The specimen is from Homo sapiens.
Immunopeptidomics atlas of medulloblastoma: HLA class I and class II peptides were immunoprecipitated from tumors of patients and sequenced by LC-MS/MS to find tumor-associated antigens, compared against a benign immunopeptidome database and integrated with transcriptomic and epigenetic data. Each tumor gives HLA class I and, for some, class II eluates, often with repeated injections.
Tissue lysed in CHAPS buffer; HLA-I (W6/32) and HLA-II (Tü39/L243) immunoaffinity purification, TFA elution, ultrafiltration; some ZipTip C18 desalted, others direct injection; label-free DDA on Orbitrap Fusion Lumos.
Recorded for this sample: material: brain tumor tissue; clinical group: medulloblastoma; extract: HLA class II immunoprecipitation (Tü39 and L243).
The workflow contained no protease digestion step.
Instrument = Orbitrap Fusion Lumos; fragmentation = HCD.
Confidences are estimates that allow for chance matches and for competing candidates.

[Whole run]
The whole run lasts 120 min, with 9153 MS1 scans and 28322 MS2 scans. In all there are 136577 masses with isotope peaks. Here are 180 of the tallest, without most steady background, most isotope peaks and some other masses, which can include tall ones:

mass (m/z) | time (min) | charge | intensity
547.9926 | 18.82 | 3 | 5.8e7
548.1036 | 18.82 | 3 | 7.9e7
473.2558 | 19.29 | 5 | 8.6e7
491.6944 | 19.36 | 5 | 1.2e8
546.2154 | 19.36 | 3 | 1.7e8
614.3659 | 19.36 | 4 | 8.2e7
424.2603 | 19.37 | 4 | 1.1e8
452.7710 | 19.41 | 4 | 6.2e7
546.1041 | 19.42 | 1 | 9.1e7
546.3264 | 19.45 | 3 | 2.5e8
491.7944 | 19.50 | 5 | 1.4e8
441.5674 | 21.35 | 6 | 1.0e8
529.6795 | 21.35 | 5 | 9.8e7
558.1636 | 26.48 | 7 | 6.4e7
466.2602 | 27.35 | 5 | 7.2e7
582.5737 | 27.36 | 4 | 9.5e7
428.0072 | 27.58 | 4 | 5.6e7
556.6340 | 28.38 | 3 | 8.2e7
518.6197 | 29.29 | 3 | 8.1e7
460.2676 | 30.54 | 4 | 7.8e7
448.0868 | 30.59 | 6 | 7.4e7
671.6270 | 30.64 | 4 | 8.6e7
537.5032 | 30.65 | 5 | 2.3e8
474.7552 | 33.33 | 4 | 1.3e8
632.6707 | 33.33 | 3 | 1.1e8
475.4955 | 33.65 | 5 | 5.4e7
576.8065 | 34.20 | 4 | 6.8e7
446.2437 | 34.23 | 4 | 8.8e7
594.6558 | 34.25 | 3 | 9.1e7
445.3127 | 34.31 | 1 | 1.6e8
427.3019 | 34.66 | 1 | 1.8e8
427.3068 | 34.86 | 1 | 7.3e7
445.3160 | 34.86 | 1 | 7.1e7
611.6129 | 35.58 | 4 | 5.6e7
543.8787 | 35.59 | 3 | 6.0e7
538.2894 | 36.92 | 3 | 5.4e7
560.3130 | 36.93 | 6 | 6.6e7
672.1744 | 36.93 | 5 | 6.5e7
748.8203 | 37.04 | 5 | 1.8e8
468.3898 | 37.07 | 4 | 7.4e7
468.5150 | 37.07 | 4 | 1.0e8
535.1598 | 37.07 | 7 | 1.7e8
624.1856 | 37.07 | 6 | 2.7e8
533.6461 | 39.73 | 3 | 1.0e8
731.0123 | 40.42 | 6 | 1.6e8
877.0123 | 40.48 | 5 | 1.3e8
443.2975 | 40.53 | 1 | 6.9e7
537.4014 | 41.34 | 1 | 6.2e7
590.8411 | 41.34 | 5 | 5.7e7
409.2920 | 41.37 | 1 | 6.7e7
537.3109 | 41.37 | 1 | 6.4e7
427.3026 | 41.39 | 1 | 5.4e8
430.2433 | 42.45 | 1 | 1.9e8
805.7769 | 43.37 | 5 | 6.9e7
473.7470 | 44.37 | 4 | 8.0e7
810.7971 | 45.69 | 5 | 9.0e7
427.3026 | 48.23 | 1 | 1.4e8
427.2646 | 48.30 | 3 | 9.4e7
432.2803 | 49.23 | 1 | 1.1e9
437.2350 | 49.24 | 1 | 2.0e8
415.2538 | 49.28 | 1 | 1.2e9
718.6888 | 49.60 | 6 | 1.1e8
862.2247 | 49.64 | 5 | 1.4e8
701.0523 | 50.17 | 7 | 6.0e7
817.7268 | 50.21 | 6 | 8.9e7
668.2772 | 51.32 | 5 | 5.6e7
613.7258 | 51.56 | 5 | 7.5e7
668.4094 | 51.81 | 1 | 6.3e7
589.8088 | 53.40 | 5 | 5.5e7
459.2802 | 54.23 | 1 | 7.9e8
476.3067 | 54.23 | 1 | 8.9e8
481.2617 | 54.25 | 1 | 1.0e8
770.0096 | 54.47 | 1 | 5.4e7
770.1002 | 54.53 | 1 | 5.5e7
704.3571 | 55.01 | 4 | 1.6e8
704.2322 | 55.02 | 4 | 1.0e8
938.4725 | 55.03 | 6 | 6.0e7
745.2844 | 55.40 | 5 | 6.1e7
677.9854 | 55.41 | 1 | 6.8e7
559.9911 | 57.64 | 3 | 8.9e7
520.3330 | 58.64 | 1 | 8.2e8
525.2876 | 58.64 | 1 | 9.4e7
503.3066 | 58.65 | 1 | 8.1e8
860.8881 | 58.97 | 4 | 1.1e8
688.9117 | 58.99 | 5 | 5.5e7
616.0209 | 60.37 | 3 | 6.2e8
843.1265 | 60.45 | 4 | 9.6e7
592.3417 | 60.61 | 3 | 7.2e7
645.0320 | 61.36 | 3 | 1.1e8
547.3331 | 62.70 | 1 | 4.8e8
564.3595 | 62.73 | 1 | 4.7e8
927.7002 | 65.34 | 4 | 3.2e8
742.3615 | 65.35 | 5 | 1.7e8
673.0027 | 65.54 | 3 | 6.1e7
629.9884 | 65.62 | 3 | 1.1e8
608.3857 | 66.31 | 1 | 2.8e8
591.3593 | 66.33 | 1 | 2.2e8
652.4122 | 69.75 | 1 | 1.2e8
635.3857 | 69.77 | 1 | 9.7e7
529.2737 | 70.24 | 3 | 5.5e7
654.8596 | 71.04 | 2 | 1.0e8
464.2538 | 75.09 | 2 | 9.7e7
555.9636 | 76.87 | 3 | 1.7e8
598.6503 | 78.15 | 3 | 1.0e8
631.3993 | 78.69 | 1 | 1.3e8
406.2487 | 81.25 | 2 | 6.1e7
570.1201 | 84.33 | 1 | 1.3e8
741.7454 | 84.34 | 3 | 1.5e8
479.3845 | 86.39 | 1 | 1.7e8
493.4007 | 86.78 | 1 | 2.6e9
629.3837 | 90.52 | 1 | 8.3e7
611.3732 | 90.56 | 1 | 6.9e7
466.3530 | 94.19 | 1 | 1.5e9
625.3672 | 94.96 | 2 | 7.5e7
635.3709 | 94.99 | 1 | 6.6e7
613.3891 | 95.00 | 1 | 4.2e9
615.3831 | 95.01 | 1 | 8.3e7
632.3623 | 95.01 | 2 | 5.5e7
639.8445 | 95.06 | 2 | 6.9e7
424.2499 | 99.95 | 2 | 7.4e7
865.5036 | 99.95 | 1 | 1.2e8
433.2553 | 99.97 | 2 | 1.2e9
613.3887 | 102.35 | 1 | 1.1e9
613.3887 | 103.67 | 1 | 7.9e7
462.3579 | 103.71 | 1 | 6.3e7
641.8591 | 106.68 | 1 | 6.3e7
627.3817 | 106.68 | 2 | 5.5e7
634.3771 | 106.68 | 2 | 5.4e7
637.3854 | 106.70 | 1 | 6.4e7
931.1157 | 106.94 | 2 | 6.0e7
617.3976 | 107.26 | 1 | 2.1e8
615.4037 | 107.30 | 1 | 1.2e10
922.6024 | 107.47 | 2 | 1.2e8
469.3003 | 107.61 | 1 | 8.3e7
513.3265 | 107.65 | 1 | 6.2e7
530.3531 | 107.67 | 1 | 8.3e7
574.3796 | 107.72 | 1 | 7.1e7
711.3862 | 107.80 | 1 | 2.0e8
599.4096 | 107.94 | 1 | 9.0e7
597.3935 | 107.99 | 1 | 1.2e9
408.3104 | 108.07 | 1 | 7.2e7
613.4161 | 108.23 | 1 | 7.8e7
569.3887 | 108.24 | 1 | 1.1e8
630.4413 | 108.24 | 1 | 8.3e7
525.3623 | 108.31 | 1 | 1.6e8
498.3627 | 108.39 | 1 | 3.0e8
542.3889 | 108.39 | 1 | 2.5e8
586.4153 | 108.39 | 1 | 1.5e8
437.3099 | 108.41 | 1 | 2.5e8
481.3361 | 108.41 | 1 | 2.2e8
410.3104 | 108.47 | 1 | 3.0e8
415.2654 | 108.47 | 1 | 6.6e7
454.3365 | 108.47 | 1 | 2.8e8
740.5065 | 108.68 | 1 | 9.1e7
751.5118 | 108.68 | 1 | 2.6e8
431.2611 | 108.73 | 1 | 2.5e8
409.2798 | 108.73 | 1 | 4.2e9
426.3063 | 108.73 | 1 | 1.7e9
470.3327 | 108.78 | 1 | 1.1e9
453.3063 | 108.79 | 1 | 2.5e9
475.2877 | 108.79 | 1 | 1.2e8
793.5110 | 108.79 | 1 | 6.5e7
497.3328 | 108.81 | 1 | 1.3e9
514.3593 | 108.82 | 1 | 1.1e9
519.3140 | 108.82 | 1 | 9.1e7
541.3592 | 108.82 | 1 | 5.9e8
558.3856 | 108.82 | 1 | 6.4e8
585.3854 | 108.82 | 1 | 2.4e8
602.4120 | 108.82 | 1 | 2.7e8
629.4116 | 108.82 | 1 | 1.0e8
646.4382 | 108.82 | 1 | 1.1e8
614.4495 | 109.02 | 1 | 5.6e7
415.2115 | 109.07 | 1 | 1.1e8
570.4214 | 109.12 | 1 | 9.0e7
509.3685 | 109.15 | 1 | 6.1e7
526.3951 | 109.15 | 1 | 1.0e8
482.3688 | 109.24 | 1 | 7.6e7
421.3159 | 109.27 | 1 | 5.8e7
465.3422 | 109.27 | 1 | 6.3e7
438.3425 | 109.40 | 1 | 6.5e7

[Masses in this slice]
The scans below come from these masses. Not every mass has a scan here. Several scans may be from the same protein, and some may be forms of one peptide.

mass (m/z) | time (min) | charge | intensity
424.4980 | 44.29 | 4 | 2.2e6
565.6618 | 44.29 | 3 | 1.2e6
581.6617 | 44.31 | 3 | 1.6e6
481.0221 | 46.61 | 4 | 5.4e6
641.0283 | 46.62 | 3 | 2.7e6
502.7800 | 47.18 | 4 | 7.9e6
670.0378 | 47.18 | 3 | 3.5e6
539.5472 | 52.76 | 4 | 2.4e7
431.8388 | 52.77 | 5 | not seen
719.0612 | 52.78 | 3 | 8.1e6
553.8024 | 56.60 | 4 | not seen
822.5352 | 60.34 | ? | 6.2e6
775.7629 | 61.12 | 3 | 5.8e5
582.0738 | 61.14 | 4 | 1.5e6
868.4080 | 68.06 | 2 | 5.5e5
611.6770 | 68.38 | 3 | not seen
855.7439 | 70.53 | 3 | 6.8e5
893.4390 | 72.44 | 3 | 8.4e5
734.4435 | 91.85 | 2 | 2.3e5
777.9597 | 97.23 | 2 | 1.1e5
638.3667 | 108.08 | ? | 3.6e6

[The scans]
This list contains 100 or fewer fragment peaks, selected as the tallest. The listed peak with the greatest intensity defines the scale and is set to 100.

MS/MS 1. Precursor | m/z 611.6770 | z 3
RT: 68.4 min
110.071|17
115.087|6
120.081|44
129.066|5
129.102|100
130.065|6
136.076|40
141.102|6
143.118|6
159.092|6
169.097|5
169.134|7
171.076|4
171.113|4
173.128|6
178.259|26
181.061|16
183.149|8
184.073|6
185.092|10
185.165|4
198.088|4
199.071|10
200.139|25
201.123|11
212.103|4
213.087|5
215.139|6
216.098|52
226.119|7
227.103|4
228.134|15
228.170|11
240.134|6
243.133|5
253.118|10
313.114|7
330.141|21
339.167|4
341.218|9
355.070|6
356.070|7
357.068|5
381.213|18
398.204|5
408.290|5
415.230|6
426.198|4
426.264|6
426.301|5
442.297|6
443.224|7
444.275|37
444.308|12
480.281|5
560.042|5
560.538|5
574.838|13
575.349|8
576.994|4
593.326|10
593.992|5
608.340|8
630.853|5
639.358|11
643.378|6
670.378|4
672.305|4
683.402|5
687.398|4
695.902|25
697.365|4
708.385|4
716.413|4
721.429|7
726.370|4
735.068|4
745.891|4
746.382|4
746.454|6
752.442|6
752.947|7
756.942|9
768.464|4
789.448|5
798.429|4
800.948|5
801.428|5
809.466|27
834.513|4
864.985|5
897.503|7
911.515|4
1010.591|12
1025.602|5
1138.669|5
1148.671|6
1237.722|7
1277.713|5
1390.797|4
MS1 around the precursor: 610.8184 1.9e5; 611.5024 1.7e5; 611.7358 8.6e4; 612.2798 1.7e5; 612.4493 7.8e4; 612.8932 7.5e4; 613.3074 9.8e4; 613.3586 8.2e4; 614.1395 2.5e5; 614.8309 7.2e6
Matches:
- SQNILEGEKLLQVKFS, probability 0.99
From: Cadherin-4 (CDH4, P55283)
Fragment matches:
253.118 → y(2)
381.213 → y(3)
480.281 → y(4)
608.340 → y(5)
721.429 → y(6)
834.513 → y(7)
1148.671 → y(10)
574.838 → y(10)(2+)
1277.713 → y(11)
639.358 → y(11)(2+)
1390.797 → y(12)
695.902 → y(12)(2+)
752.442 → y(13)(2+)
809.466 → y(14)(2+)
216.098 → b(2)
330.141 → b(3)
443.224 → b(4)
800.948 → y(14)-NH3(2+)
864.985 → y(15)-NH3(2+)
198.088 → b(2)-H2O
199.071 → b(2)-NH3
313.114 → b(3)-NH3
426.198 → b(4)-NH3
415.230 → a(4)
341.218 → NIL internal
120.081 → immonium F
752.947 → y(13)(2+)+i

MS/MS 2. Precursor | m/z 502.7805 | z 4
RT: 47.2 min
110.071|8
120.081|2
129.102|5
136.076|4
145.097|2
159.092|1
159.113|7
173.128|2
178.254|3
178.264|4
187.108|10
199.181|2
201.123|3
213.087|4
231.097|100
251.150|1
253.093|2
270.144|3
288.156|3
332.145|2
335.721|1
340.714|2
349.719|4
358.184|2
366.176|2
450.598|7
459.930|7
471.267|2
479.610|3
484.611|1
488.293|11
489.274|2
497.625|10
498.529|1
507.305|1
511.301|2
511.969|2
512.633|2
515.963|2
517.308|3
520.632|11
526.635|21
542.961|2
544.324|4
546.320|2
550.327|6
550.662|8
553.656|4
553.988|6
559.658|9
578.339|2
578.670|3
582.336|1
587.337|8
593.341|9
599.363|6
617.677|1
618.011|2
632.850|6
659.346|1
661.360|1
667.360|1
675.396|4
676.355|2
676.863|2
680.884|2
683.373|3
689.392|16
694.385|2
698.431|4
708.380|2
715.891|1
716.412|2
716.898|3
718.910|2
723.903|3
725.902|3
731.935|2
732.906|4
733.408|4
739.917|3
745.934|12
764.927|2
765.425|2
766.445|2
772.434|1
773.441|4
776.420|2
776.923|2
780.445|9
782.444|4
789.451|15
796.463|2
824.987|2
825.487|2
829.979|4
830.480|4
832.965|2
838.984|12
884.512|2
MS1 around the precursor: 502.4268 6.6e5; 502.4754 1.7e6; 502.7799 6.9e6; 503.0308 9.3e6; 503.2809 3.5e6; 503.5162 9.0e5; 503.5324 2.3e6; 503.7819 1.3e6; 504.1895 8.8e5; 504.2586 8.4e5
Matches:
- SNRIKVWKDHLISVTPD, probability 0.99
From: Inter-alpha-trypsin inhibitor heavy chain H5 (ITIH5, Q86UX2)
Fragment matches:
231.097 → y(2)
332.145 → y(3)
358.184 → b(3)
471.267 → b(4)
599.363 → b(5)
698.431 → b(6)
349.719 → b(6)(2+)
884.512 → b(7)
632.850 → b(10)(2+)
689.392 → b(11)(2+)
459.930 → b(11)(3+)
745.934 → b(12)(2+)
497.625 → b(12)(3+)
789.451 → b(13)(2+)
526.635 → b(13)(3+)
838.984 → b(14)(2+)
559.658 → b(14)(3+)
593.341 → b(15)(3+)
213.087 → y(2)-H2O
582.336 → b(5)-NH3
340.714 → b(6)-H2O(2+)
680.884 → b(11)-NH3(2+)
780.445 → b(13)-H2O(2+)
829.979 → b(14)-H2O(2+)
159.113 → SV-CO internal
173.128 → IS-CO internal
187.108 → SV internal
201.123 → IS internal
251.150 → HL internal
253.093 → DH internal
270.144 → SVT-H2O internal
288.156 → SVT internal
366.176 → DHL internal
110.071 → immonium H
159.092 → immonium W
830.480 → b(14)-H2O(2+)+i

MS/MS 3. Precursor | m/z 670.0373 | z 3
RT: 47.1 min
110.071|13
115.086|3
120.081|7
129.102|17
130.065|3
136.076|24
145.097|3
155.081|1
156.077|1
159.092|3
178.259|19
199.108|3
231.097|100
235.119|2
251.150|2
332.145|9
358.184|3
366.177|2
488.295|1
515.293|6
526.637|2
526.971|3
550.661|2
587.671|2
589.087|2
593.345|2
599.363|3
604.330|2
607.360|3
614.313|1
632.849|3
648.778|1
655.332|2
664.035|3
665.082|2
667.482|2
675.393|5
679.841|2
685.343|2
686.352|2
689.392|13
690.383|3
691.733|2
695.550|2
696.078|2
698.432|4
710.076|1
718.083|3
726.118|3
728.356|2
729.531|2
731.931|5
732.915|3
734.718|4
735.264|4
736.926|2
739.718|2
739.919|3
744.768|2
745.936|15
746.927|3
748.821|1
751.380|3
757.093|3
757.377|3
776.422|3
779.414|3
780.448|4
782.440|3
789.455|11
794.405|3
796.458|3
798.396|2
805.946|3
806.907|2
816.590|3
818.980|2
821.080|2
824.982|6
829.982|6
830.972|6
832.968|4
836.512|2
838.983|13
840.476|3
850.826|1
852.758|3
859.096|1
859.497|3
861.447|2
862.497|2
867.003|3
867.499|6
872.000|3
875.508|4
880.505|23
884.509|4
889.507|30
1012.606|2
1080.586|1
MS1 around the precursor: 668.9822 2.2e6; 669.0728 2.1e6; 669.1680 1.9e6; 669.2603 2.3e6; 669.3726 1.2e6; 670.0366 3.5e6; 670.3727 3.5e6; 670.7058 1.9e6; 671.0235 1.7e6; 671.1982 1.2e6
The same neutral mass as scan 2, at another charge and at about the same time. Shared peaks include that scan's b(7), b(10)(2+), b(11)(2+), b(12)(2+), b(13)(2+), b(14)(2+), y(2) and y(3).
Matches:
- SNRIKVWKDHLISVTPD, probability 0.99
From: Inter-alpha-trypsin inhibitor heavy chain H5 (ITIH5, Q86UX2)
Fragment matches:
231.097 → y(2)
332.145 → y(3)
358.184 → b(3)
599.363 → b(5)
698.432 → b(6)
884.509 → b(7)
1012.606 → b(8)
632.849 → b(10)(2+)
689.392 → b(11)(2+)
745.936 → b(12)(2+)
789.455 → b(13)(2+)
838.983 → b(14)(2+)
889.507 → b(15)(2+)
736.926 → b(12)-H2O(2+)
780.448 → b(13)-H2O(2+)
829.982 → b(14)-H2O(2+)
880.505 → b(15)-H2O(2+)
664.035 → precursor-H2O(3+)
199.108 → TP internal
251.150 → HL internal
366.177 → DHL internal
110.071 → immonium H
159.092 → immonium W

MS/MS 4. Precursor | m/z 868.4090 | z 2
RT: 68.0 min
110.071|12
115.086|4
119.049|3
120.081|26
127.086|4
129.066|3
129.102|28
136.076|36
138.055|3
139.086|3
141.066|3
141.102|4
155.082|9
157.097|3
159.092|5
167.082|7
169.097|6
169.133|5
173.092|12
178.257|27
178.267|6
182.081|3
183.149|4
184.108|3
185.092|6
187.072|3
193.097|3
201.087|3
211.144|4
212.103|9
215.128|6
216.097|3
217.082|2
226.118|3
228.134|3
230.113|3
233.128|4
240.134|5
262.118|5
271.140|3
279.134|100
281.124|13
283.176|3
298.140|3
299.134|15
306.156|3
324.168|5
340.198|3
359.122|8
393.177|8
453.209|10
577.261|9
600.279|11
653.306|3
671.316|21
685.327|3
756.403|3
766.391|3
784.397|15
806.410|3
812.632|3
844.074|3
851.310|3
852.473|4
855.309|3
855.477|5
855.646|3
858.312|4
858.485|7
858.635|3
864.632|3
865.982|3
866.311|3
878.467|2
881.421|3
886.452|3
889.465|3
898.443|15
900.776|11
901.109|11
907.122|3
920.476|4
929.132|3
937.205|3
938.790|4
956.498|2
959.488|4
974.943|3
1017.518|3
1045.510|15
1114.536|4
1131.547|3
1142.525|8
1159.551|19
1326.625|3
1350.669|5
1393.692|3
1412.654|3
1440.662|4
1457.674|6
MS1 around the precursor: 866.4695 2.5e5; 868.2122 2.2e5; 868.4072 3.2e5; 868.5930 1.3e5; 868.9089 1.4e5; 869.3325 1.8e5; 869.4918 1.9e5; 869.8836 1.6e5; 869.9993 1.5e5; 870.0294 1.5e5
Matches:
- VSHEFALNFNPSNPY, probability 0.99
From: Copine-1 (CPNE1, Q99829)
Fragment matches:
182.081 → y(1)
279.134 → y(2)
393.177 → y(3)
577.261 → y(5)
1412.654 → y(12)
324.168 → b(3)
453.209 → b(4)
600.279 → b(5)
671.316 → b(6)
784.397 → b(7)
898.443 → b(8)
1045.510 → b(9)
1159.551 → b(10)
1457.674 → b(13)
169.097 → b(2)-H2O
306.156 → b(3)-H2O
653.306 → b(6)-H2O
766.391 → b(7)-H2O
881.421 → b(8)-NH3
1142.525 → b(10)-NH3
1326.625 → b(12)-NH3
1440.662 → b(13)-NH3
756.403 → a(7)
1017.518 → a(9)
157.097 → PS-CO internal
167.082 → PS-H2O internal
184.108 → NP-CO internal
185.092 → PS internal
212.103 → NP internal
228.134 → LN internal
262.118 → NF internal
281.124 → NPS-H2O internal
299.134 → NPS internal
110.071 → immonium H
120.081 → immonium F
136.076 → immonium Y

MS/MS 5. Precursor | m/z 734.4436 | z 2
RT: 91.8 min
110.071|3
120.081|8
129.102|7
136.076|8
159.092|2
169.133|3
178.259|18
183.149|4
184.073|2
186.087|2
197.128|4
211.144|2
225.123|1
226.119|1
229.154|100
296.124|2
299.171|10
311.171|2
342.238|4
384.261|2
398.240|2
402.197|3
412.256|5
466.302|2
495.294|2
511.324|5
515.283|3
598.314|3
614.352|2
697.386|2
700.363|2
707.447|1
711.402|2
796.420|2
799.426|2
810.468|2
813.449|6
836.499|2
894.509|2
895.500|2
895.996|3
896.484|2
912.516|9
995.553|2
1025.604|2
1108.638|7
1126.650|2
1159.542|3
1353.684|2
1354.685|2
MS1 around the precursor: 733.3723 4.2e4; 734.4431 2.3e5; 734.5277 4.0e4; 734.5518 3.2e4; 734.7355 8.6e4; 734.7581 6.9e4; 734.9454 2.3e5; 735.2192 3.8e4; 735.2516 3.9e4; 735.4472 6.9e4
Matches:
- LGQIVSSQVLTLPL, probability 0.99
From: Copine-1 (CPNE1, Q99829)
Fragment matches:
229.154 → y(2)
342.238 → y(3)
299.171 → b(3)
412.256 → b(4)
511.324 → b(5)
813.449 → b(8)
912.516 → b(9)
1025.604 → b(10)
1126.650 → b(11)
211.144 → y(2)-H2O
796.420 → b(8)-NH3
894.509 → b(9)-H2O
895.500 → b(9)-NH3
1108.638 → b(11)-H2O
384.261 → a(4)
186.087 → GQ internal
398.240 → GQIV internal
402.197 → VSSQ internal

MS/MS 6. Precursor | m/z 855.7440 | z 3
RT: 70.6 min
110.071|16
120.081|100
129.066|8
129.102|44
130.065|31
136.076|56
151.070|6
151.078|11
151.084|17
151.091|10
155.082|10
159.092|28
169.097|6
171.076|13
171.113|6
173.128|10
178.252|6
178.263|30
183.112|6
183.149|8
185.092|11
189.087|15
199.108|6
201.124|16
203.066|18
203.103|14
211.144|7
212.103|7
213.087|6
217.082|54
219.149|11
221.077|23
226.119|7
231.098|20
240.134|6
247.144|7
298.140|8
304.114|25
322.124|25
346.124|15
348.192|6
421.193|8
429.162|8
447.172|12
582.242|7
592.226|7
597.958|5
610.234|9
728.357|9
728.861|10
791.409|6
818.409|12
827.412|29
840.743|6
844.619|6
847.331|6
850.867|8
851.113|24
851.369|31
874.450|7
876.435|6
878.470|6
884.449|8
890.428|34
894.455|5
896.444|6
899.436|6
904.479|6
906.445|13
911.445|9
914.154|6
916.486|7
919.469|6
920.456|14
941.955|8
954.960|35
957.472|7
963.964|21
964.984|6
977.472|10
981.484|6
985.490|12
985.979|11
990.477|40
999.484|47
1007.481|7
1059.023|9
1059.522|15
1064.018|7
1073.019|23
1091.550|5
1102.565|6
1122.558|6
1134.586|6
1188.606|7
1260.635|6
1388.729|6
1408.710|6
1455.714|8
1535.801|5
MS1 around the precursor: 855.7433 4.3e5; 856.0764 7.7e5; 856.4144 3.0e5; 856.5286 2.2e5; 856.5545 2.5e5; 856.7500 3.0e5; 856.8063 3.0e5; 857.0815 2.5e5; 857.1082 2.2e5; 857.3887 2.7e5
Matches:
- TEDTYKPRIYTSPTWSAFVTDS, probability 0.99
From: Galectin-3-binding protein (LGALS3BP, Q08380)
Fragment matches:
221.077 → y(2)
322.124 → y(3)
421.193 → y(4)
231.098 → b(2)
346.124 → b(3)
447.172 → b(4)
610.234 → b(5)
1455.714 → b(12)
728.357 → b(12)(2+)
827.412 → b(14)(2+)
920.456 → b(15)(2+)
963.964 → b(16)(2+)
999.484 → b(17)(2+)
1073.019 → b(18)(2+)
1122.558 → b(19)(2+)
203.066 → y(2)-H2O
304.114 → y(3)-H2O
213.087 → b(2)-H2O
429.162 → b(4)-H2O
592.226 → b(5)-H2O
818.409 → b(14)-H2O(2+)
911.445 → b(15)-H2O(2+)
954.960 → b(16)-H2O(2+)
990.477 → b(17)-H2O(2+)
1064.018 → b(18)-H2O(2+)
203.103 → a(2)
582.242 → a(5)
171.076 → TS-H2O internal
171.113 → PT-CO internal
173.128 → VT-CO internal
183.112 → VT-H2O internal
185.092 → SP internal
189.087 → TS internal
199.108 → PT internal
201.124 → VT internal
217.082 → DT internal
219.149 → FV-CO internal
247.144 → FV internal
348.192 → FVT internal
120.081 → immonium F
136.076 → immonium Y
159.092 → immonium W
728.861 → b(12)(2+)+i

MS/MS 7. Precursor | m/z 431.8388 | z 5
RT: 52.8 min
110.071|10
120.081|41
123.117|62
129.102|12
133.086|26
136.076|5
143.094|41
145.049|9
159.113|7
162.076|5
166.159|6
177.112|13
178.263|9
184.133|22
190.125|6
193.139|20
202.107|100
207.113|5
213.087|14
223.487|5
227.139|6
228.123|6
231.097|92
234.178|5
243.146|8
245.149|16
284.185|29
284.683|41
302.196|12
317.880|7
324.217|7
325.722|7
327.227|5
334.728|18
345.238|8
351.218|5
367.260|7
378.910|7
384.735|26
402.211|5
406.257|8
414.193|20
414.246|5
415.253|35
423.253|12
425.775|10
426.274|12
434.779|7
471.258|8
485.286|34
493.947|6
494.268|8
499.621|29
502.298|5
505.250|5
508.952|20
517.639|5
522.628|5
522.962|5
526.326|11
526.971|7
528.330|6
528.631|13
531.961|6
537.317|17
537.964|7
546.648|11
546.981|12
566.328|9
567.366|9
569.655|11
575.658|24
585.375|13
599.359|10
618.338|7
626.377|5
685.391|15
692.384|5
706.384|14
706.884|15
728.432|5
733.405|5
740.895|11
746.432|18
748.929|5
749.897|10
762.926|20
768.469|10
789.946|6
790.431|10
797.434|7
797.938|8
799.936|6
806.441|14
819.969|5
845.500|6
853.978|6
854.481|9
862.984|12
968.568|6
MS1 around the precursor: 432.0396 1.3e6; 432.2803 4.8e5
Relative to scan 2, this peptide measures about 147.06 Da heavier. Recurring here: scan 2's y(2). Shifted by that mass, divided by the ion's charge: scan 2's b(3) to 505.250 (b(4) here), b(4) to 618.338 (b(5) here), b(5) to 746.432 (b(6) here), b(6) to 845.500 (b(7) here), b(6)(2+) to 423.253 (b(7)(2+) here).
Matches:
- FSNRIKVWKDHLISVTPD, probability 0.99
From: Inter-alpha-trypsin inhibitor heavy chain H5 (ITIH5, Q86UX2)
Fragment matches:
231.097 → y(2)
505.250 → b(4)
618.338 → b(5)
746.432 → b(6)
845.500 → b(7)
423.253 → b(7)(2+)
706.384 → b(11)(2+)
471.258 → b(11)(3+)
762.926 → b(12)(2+)
508.952 → b(12)(3+)
546.648 → b(13)(3+)
862.984 → b(14)(2+)
575.658 → b(14)(3+)
213.087 → y(2)-H2O
414.246 → b(7)-H2O(2+)
853.978 → b(14)-H2O(2+)
207.113 → a(2)
110.071 → immonium H
120.081 → immonium F
546.981 → b(13)(3+)+i
706.884 → b(11)(2+)+i
854.481 → b(14)-H2O(2+)+i

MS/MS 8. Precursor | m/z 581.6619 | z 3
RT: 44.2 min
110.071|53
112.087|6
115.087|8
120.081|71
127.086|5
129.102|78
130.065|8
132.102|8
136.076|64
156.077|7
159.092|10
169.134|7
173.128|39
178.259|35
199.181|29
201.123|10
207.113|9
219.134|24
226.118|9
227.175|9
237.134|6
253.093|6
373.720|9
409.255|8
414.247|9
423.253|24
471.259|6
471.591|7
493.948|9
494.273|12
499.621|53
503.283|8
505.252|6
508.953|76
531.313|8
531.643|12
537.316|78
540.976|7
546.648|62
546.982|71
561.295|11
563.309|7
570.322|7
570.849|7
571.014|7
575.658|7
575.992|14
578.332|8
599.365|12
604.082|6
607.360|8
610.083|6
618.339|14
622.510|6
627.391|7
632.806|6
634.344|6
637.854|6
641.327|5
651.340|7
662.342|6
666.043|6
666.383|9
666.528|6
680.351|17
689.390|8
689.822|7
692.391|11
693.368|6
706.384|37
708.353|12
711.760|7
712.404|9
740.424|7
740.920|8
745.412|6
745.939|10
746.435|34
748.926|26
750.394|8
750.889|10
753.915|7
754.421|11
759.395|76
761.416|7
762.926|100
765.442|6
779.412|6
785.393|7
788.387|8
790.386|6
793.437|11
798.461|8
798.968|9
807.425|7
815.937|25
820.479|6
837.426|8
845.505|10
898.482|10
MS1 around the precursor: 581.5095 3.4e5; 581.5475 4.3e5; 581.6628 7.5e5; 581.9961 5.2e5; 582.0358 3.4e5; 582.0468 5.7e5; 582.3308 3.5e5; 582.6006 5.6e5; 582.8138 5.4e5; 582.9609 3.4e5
Relative to scan 7, this peptide measures about 412.19 Da lighter. The peaks in common include scan 7's b(4), b(5), b(6), b(7), b(7)(2+), b(11)(2+) and b(12)(2+).
Matches:
- FSNRIKVWKDHLIS, probability 0.99
From: Inter-alpha-trypsin inhibitor heavy chain H5 (ITIH5, Q86UX2)
Fragment matches:
219.134 → y(2)
712.404 → y(6)
898.482 → y(7)
798.461 → y(13)(2+)
505.252 → b(4)
618.339 → b(5)
746.435 → b(6)
373.720 → b(6)(2+)
845.505 → b(7)
423.253 → b(7)(2+)
637.854 → b(10)(2+)
706.384 → b(11)(2+)
762.926 → b(12)(2+)
201.123 → y(2)-H2O
745.939 → y(12)-H2O(2+)
414.247 → b(7)-H2O(2+)
753.915 → b(12)-H2O(2+)
754.421 → b(12)-NH3(2+)
207.113 → a(2)
575.658 → precursor-H2O(3+)
575.992 → precursor-NH3(3+)
494.273 → KDHL internal
110.071 → immonium H
112.087 → immonium R-NH3
120.081 → immonium F
159.092 → immonium W
798.968 → y(13)(2+)+i

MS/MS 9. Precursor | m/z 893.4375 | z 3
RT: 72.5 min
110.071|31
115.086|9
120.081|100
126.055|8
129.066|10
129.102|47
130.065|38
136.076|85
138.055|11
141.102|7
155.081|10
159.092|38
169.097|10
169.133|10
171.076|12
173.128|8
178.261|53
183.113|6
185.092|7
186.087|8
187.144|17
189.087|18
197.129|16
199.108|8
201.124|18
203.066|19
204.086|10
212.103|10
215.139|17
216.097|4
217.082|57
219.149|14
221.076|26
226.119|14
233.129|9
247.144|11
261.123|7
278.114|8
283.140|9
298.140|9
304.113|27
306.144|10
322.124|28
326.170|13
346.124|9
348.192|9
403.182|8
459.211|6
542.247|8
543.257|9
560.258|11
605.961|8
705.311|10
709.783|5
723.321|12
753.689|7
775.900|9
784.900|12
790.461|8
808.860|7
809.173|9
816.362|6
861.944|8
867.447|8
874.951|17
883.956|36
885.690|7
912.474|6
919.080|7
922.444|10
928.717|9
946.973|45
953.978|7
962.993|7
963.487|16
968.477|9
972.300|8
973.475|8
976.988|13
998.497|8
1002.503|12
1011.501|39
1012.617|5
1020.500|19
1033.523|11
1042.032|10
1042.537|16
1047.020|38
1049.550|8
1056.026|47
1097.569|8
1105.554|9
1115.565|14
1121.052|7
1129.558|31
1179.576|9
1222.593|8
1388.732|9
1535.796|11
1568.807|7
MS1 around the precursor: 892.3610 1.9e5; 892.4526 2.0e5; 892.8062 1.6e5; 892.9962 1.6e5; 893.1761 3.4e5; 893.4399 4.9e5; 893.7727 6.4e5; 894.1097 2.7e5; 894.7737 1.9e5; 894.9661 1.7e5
Relative to scan 6, this peptide measures about 113.08 Da heavier. Shared peaks include that scan's y(2) and y(3). Shifted by that mass, divided by the ion's charge: scan 6's b(3) to 459.211 (b(4) here), b(4) to 560.258 (b(5) here), b(5) to 723.321 (b(6) here), b(12) to 1568.807 (b(13) here), b(12)(2+) to 784.900 (b(13)(2+) here).
Matches:
- LTEDTYKPRIYTSPTWSAFVTDS, probability 0.99
From: Galectin-3-binding protein (LGALS3BP, Q08380)
Fragment matches:
221.076 → y(2)
322.124 → y(3)
215.139 → b(2)
459.211 → b(4)
560.258 → b(5)
723.321 → b(6)
1568.807 → b(13)
784.900 → b(13)(2+)
883.956 → b(15)(2+)
976.988 → b(16)(2+)
1020.500 → b(17)(2+)
1056.026 → b(18)(2+)
1129.558 → b(19)(2+)
203.066 → y(2)-H2O
304.113 → y(3)-H2O
403.182 → y(4)-H2O
197.129 → b(2)-H2O
326.170 → b(3)-H2O
542.247 → b(5)-H2O
705.311 → b(6)-H2O
775.900 → b(13)-H2O(2+)
874.951 → b(15)-H2O(2+)
968.477 → b(16)-NH3(2+)
1011.501 → b(17)-H2O(2+)
1047.020 → b(18)-H2O(2+)
1121.052 → b(19)-NH3(2+)
187.144 → a(2)
171.076 → TS-H2O internal
173.128 → VT-CO internal
183.113 → VT-H2O internal
185.092 → SP internal
189.087 → TS internal
199.108 → PT internal
201.124 → VT internal
217.082 → DT internal
219.149 → FV-CO internal
247.144 → FV internal
306.144 → SAF internal
346.124 → TED internal
348.192 → FVT internal
543.257 → PTWSA internal
120.081 → immonium F
136.076 → immonium Y
159.092 → immonium W

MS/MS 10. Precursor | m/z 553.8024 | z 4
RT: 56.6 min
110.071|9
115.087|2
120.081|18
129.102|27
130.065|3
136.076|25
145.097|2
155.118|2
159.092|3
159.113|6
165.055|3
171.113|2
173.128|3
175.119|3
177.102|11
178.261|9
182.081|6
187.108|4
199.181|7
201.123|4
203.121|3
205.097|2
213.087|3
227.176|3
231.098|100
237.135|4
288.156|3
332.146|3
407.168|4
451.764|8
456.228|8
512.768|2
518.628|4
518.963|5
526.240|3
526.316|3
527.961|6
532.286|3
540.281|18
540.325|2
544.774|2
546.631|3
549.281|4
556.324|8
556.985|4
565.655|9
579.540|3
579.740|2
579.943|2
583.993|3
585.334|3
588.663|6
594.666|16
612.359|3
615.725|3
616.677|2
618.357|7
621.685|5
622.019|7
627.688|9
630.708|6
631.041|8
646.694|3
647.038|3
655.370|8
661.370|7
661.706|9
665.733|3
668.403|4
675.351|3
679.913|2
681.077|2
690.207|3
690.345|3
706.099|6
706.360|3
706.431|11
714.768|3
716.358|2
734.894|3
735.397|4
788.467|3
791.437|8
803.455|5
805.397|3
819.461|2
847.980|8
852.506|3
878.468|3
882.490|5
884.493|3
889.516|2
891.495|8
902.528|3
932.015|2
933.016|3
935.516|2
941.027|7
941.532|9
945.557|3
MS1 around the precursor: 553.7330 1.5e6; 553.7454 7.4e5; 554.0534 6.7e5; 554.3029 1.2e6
Compared with scan 7, the neutral mass is about 57.02 Da heavier. The peaks in common include that scan's y(2). Moved by the same mass, divided by the ion's charge: scan 7's b(5) to 675.351 (b(6) here), b(6) to 803.455 (b(7) here), b(7) to 902.528 (b(8) here), b(7)(2+) to 451.764 (b(8)(2+) here), b(11)(2+) to 734.894 (b(12)(2+) here).
Matches:
- GFSNRIKVWKDHLISVTPD, probability 0.99
From: Inter-alpha-trypsin inhibitor heavy chain H5 (ITIH5, Q86UX2)
Fragment matches:
231.098 → y(2)
332.146 → y(3)
205.097 → b(2)
675.351 → b(6)
803.455 → b(7)
902.528 → b(8)
451.764 → b(8)(2+)
734.894 → b(12)(2+)
791.437 → b(13)(2+)
527.961 → b(13)(3+)
847.980 → b(14)(2+)
565.655 → b(14)(3+)
891.495 → b(15)(2+)
594.666 → b(15)(3+)
941.027 → b(16)(2+)
627.688 → b(16)(3+)
661.370 → b(17)(3+)
213.087 → y(2)-H2O
882.490 → b(15)-H2O(2+)
932.015 → b(16)-H2O(2+)
177.102 → a(2)
159.113 → SV-CO internal
173.128 → IS-CO internal
187.108 → SV internal
199.181 → LI-CO internal
201.123 → IS internal
227.176 → LI internal
288.156 → SVT internal
110.071 → immonium H
120.081 → immonium F
159.092 → immonium W
661.706 → b(17)(3+)+i
735.397 → b(12)(2+)+i
941.532 → b(16)(2+)+i

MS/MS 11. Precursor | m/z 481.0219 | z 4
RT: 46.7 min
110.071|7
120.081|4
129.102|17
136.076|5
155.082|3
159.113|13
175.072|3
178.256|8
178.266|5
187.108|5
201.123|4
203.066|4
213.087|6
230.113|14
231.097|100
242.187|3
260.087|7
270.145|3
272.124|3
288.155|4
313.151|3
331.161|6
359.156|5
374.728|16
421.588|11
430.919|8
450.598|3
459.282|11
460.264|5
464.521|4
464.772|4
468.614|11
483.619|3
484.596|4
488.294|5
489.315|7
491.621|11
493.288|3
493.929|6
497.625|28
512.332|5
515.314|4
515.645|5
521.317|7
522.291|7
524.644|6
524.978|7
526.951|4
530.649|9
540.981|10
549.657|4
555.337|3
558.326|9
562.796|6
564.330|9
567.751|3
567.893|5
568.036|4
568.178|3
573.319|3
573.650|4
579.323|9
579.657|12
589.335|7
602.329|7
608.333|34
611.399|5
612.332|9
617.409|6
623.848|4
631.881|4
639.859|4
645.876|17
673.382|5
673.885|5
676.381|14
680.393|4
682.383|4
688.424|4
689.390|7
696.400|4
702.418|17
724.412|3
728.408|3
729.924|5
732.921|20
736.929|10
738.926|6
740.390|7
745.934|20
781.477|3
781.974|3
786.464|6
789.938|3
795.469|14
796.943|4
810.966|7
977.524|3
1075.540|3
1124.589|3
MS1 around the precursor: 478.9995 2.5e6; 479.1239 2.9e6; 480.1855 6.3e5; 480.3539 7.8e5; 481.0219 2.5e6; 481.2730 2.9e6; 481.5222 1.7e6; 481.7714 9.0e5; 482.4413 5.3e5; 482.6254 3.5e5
Relative to scan 3, the neutral mass is about 87.03 Da lighter. Shared peaks include that scan's y(2). Shifted by that mass, divided by the ion's charge: that scan's b(5) to 512.332 (b(4) here), b(6) to 611.399 (b(5) here), b(10)(2+) to 589.335 (b(9)(2+) here), b(11)(2+) to 645.876 (b(10)(2+) here), b(12)(2+) to 702.418 (b(11)(2+) here).
Matches:
- NRIKVWKDHLISVTPD, probability 0.99
From: Inter-alpha-trypsin inhibitor heavy chain H5 (ITIH5, Q86UX2)
Fragment matches:
231.097 → y(2)
1124.589 → y(10)
562.796 → y(10)(2+)
512.332 → b(4)
611.399 → b(5)
589.335 → b(9)(2+)
645.876 → b(10)(2+)
430.919 → b(10)(3+)
702.418 → b(11)(2+)
468.614 → b(11)(3+)
745.934 → b(12)(2+)
497.625 → b(12)(3+)
795.469 → b(13)(2+)
530.649 → b(13)(3+)
564.330 → b(14)(3+)
213.087 → y(2)-H2O
736.929 → b(12)-H2O(2+)
786.464 → b(13)-H2O(2+)
270.145 → SVT-H2O internal
288.155 → SVT internal
110.071 → immonium H

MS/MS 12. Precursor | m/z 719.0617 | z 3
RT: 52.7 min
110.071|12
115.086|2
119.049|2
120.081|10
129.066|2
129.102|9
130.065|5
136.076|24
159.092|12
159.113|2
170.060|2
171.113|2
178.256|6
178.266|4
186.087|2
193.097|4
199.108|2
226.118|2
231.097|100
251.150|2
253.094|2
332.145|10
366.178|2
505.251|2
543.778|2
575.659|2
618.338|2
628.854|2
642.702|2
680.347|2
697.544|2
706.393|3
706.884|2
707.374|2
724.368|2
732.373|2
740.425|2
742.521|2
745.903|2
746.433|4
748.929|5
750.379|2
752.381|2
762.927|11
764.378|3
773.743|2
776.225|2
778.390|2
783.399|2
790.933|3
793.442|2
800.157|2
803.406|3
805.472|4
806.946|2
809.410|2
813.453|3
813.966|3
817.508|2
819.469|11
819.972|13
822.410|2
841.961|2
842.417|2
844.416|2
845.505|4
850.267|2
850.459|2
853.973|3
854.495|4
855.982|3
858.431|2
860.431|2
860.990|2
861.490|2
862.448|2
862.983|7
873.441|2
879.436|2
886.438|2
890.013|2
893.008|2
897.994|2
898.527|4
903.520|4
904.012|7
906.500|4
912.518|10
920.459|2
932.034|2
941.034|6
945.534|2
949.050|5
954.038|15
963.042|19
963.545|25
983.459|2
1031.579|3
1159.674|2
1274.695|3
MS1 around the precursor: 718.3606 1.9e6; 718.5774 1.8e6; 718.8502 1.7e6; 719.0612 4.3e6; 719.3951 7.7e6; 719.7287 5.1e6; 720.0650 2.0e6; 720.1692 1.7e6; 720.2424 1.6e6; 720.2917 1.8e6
Same neutral mass as scan 7, in a different charge state and at about the same time. Shared peaks include scan 7's b(4), b(5), b(6), b(7), b(12)(2+), b(14)(2+) and y(2).
Matches:
- FSNRIKVWKDHLISVTPD, probability 0.99
From: Inter-alpha-trypsin inhibitor heavy chain H5 (ITIH5, Q86UX2)
Fragment matches:
231.097 → y(2)
332.145 → y(3)
904.012 → y(15)(2+)
505.251 → b(4)
618.338 → b(5)
746.433 → b(6)
845.505 → b(7)
1031.579 → b(8)
1159.674 → b(9)
1274.695 → b(10)
762.927 → b(12)(2+)
819.469 → b(13)(2+)
862.983 → b(14)(2+)
912.518 → b(15)(2+)
963.042 → b(16)(2+)
628.854 → b(10)-H2O(2+)
853.973 → b(14)-H2O(2+)
903.520 → b(15)-H2O(2+)
954.038 → b(16)-H2O(2+)
817.508 → a(7)
171.113 → TP-CO internal
199.108 → TP internal
251.150 → HL internal
253.094 → DH internal
366.178 → DHL internal
110.071 → immonium H
120.081 → immonium F
159.092 → immonium W
819.972 → b(13)(2+)+i
963.545 → b(16)(2+)+i

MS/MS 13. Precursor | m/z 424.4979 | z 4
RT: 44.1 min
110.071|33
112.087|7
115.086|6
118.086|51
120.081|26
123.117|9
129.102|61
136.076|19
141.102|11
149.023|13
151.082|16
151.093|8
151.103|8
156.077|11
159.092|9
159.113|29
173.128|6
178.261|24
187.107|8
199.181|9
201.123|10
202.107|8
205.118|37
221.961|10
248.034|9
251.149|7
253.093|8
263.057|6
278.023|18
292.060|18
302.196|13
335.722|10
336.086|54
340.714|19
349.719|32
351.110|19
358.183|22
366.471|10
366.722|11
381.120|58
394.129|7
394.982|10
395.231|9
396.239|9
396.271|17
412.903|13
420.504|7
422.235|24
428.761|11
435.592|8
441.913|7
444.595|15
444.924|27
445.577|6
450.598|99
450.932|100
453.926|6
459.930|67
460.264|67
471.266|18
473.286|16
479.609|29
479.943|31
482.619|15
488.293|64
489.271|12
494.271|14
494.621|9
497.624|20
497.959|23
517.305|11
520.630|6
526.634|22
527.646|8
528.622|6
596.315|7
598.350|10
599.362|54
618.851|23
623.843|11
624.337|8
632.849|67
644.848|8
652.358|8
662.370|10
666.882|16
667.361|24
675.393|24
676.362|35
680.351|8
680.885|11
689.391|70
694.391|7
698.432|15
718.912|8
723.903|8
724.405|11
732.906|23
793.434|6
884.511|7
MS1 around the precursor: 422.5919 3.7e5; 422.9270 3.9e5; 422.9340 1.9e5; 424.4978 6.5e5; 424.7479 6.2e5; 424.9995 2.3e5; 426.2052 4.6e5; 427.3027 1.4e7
Compared with scan 3, the neutral mass is about 313.13 Da lighter. The peaks in common include that scan's b(3), b(5), b(6), b(7), b(10)(2+) and b(11)(2+).
Matches:
- SNRIKVWKDHLISV, probability 0.99
From: Inter-alpha-trypsin inhibitor heavy chain H5 (ITIH5, Q86UX2)
Fragment matches:
118.086 → y(1)
205.118 → y(2)
358.183 → b(3)
471.266 → b(4)
599.362 → b(5)
698.432 → b(6)
349.719 → b(6)(2+)
884.511 → b(7)
632.849 → b(10)(2+)
422.235 → b(10)(3+)
689.391 → b(11)(2+)
459.930 → b(11)(3+)
497.624 → b(12)(3+)
526.634 → b(13)(3+)
187.107 → y(2)-H2O
340.714 → b(6)-H2O(2+)
623.843 → b(10)-H2O(2+)
624.337 → b(10)-NH3(2+)
494.271 → KDHL internal
110.071 → immonium H
112.087 → immonium R-NH3
159.092 → immonium W
460.264 → b(11)(3+)+i
497.959 → b(12)(3+)+i

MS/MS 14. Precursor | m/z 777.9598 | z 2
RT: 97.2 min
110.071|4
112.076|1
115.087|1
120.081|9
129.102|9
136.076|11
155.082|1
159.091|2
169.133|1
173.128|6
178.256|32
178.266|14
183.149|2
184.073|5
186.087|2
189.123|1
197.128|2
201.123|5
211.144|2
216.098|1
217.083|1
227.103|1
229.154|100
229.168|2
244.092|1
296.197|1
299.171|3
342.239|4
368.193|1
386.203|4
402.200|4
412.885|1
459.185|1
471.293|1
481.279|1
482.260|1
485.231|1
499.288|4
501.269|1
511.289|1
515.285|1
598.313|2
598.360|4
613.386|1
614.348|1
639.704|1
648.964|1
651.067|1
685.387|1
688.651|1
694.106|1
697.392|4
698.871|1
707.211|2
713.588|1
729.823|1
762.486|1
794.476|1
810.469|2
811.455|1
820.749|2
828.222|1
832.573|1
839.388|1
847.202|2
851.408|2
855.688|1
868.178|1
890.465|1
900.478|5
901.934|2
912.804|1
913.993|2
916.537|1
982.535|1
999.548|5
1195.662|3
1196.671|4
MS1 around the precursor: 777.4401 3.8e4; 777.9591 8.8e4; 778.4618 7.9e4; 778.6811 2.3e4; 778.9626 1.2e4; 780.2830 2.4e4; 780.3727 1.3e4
Relative to scan 5, this peptide measures about 87.03 Da heavier. The peaks in common include that scan's y(2) and y(3). Shifted by that mass: scan 5's b(3) to 386.203 (b(4) here), b(4) to 499.288 (b(5) here), b(5) to 598.360 (b(6) here), b(8) to 900.478 (b(9) here), b(9) to 999.548 (b(10) here).
Matches:
- SLGQIVSSQVLTLPL, probability 0.99
From: Copine-1 (CPNE1, Q99829)
Fragment matches:
229.154 → y(2)
342.239 → y(3)
201.123 → b(2)
386.203 → b(4)
499.288 → b(5)
598.360 → b(6)
685.387 → b(7)
900.478 → b(9)
999.548 → b(10)
211.144 → y(2)-H2O
368.193 → b(4)-H2O
481.279 → b(5)-H2O
482.260 → b(5)-NH3
1195.662 → b(12)-H2O
173.128 → a(2)
471.293 → a(5)
186.087 → GQ internal
216.098 → SQ internal
299.171 → LGQ internal
402.200 → VSSQ internal
1196.671 → b(12)-H2O+i

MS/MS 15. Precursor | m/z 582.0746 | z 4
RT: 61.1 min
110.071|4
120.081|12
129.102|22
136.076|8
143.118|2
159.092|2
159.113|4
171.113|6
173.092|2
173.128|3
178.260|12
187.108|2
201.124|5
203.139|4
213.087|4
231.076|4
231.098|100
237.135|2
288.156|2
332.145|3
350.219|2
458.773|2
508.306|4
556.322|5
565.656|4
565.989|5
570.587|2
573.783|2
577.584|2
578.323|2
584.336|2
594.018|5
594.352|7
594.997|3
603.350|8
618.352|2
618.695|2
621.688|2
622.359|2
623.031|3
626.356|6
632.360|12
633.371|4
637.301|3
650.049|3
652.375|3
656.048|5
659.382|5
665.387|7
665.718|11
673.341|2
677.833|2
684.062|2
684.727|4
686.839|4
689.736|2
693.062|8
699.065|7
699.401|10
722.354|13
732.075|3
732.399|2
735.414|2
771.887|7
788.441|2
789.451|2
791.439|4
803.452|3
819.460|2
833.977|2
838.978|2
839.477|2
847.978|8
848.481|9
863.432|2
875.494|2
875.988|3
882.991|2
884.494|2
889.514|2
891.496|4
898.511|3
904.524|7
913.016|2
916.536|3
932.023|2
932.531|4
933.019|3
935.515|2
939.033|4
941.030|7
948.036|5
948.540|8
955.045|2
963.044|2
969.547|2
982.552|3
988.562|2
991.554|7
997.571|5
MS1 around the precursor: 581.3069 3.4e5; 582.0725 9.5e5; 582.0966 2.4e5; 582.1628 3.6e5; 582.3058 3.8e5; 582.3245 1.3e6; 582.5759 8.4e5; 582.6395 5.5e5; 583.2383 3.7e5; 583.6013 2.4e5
Relative to scan 10, this peptide measures about 113.09 Da heavier. The peaks in common include that scan's y(2) and y(3). Shifted by that mass, divided by the ion's charge: that scan's b(6) to 788.441 (b(7) here), b(7) to 916.536 (b(8) here), b(8)(2+) to 508.306 (b(9)(2+) here), b(12)(2+) to 791.439 (b(13)(2+) here), b(13)(2+) to 847.978 (b(14)(2+) here).
Matches:
- IGFSNRIKVWKDHLISVTPD, probability 0.99
From: Inter-alpha-trypsin inhibitor heavy chain H5 (ITIH5, Q86UX2)
Fragment matches:
231.098 → y(2)
332.145 → y(3)
171.113 → b(2)
788.441 → b(7)
916.536 → b(8)
458.773 → b(8)(2+)
508.306 → b(9)(2+)
665.387 → b(11)(2+)
791.439 → b(13)(2+)
847.978 → b(14)(2+)
565.656 → b(14)(3+)
904.524 → b(15)(2+)
603.350 → b(15)(3+)
948.036 → b(16)(2+)
632.360 → b(16)(3+)
997.571 → b(17)(2+)
699.065 → b(18)(3+)
213.087 → y(2)-H2O
838.978 → b(14)-H2O(2+)
939.033 → b(16)-H2O(2+)
988.562 → b(17)-H2O(2+)
143.118 → a(2)
159.113 → SV-CO internal
173.128 → IS-CO internal
187.108 → SV internal
201.124 → IS internal
288.156 → SVT internal
110.071 → immonium H
120.081 → immonium F
159.092 → immonium W
565.989 → b(14)(3+)+i
699.401 → b(18)(3+)+i
839.477 → b(14)-H2O(2+)+i
848.481 → b(14)(2+)+i
948.540 → b(16)(2+)+i

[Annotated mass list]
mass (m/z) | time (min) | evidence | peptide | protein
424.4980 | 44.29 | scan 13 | SNRIKVWKDHLISV | ITIH5
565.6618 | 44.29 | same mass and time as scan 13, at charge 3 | SNRIKVWKDHLISV | ITIH5
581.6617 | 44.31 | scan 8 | FSNRIKVWKDHLIS | ITIH5
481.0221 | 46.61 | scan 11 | NRIKVWKDHLISVTPD | ITIH5
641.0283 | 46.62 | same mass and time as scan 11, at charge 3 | NRIKVWKDHLISVTPD | ITIH5
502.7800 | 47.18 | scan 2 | SNRIKVWKDHLISVTPD | ITIH5
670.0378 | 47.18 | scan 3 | SNRIKVWKDHLISVTPD | ITIH5
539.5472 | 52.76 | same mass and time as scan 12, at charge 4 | FSNRIKVWKDHLISVTPD | ITIH5
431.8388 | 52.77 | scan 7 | FSNRIKVWKDHLISVTPD | ITIH5
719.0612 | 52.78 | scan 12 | FSNRIKVWKDHLISVTPD | ITIH5
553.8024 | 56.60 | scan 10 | GFSNRIKVWKDHLISVTPD | ITIH5
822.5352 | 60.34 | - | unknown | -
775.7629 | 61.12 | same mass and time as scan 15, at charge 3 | IGFSNRIKVWKDHLISVTPD | ITIH5
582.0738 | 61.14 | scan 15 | IGFSNRIKVWKDHLISVTPD | ITIH5
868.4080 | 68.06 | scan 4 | VSHEFALNFNPSNPY | CPNE1
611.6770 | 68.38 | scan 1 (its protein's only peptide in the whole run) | SQNILEGEKLLQVKFS | CDH4 (rests on one peptide)
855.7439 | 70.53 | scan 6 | TEDTYKPRIYTSPTWSAFVTDS | LGALS3BP
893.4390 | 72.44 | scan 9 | LTEDTYKPRIYTSPTWSAFVTDS | LGALS3BP
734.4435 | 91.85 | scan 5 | LGQIVSSQVLTLPL | CPNE1
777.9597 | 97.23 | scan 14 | SLGQIVSSQVLTLPL | CPNE1
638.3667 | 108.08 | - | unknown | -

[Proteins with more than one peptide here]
- Scans 2, 3, 7, 8, 10, 11, 12, 13 and 15: 7 peptides of Inter-alpha-trypsin inhibitor heavy chain H5 (ITIH5, Q86UX2). These scans cover residues 334-353 of its 942 residues.
- Scans 4, 5 and 14: 3 peptides of Copine-1 (CPNE1, Q99829). These scans cover residues 100-114 and 351-365 of its 537 residues.
- Scans 6 and 9: 2 peptides of Galectin-3-binding protein (LGALS3BP, Q08380). These scans cover residues 399-421 of its 585 residues.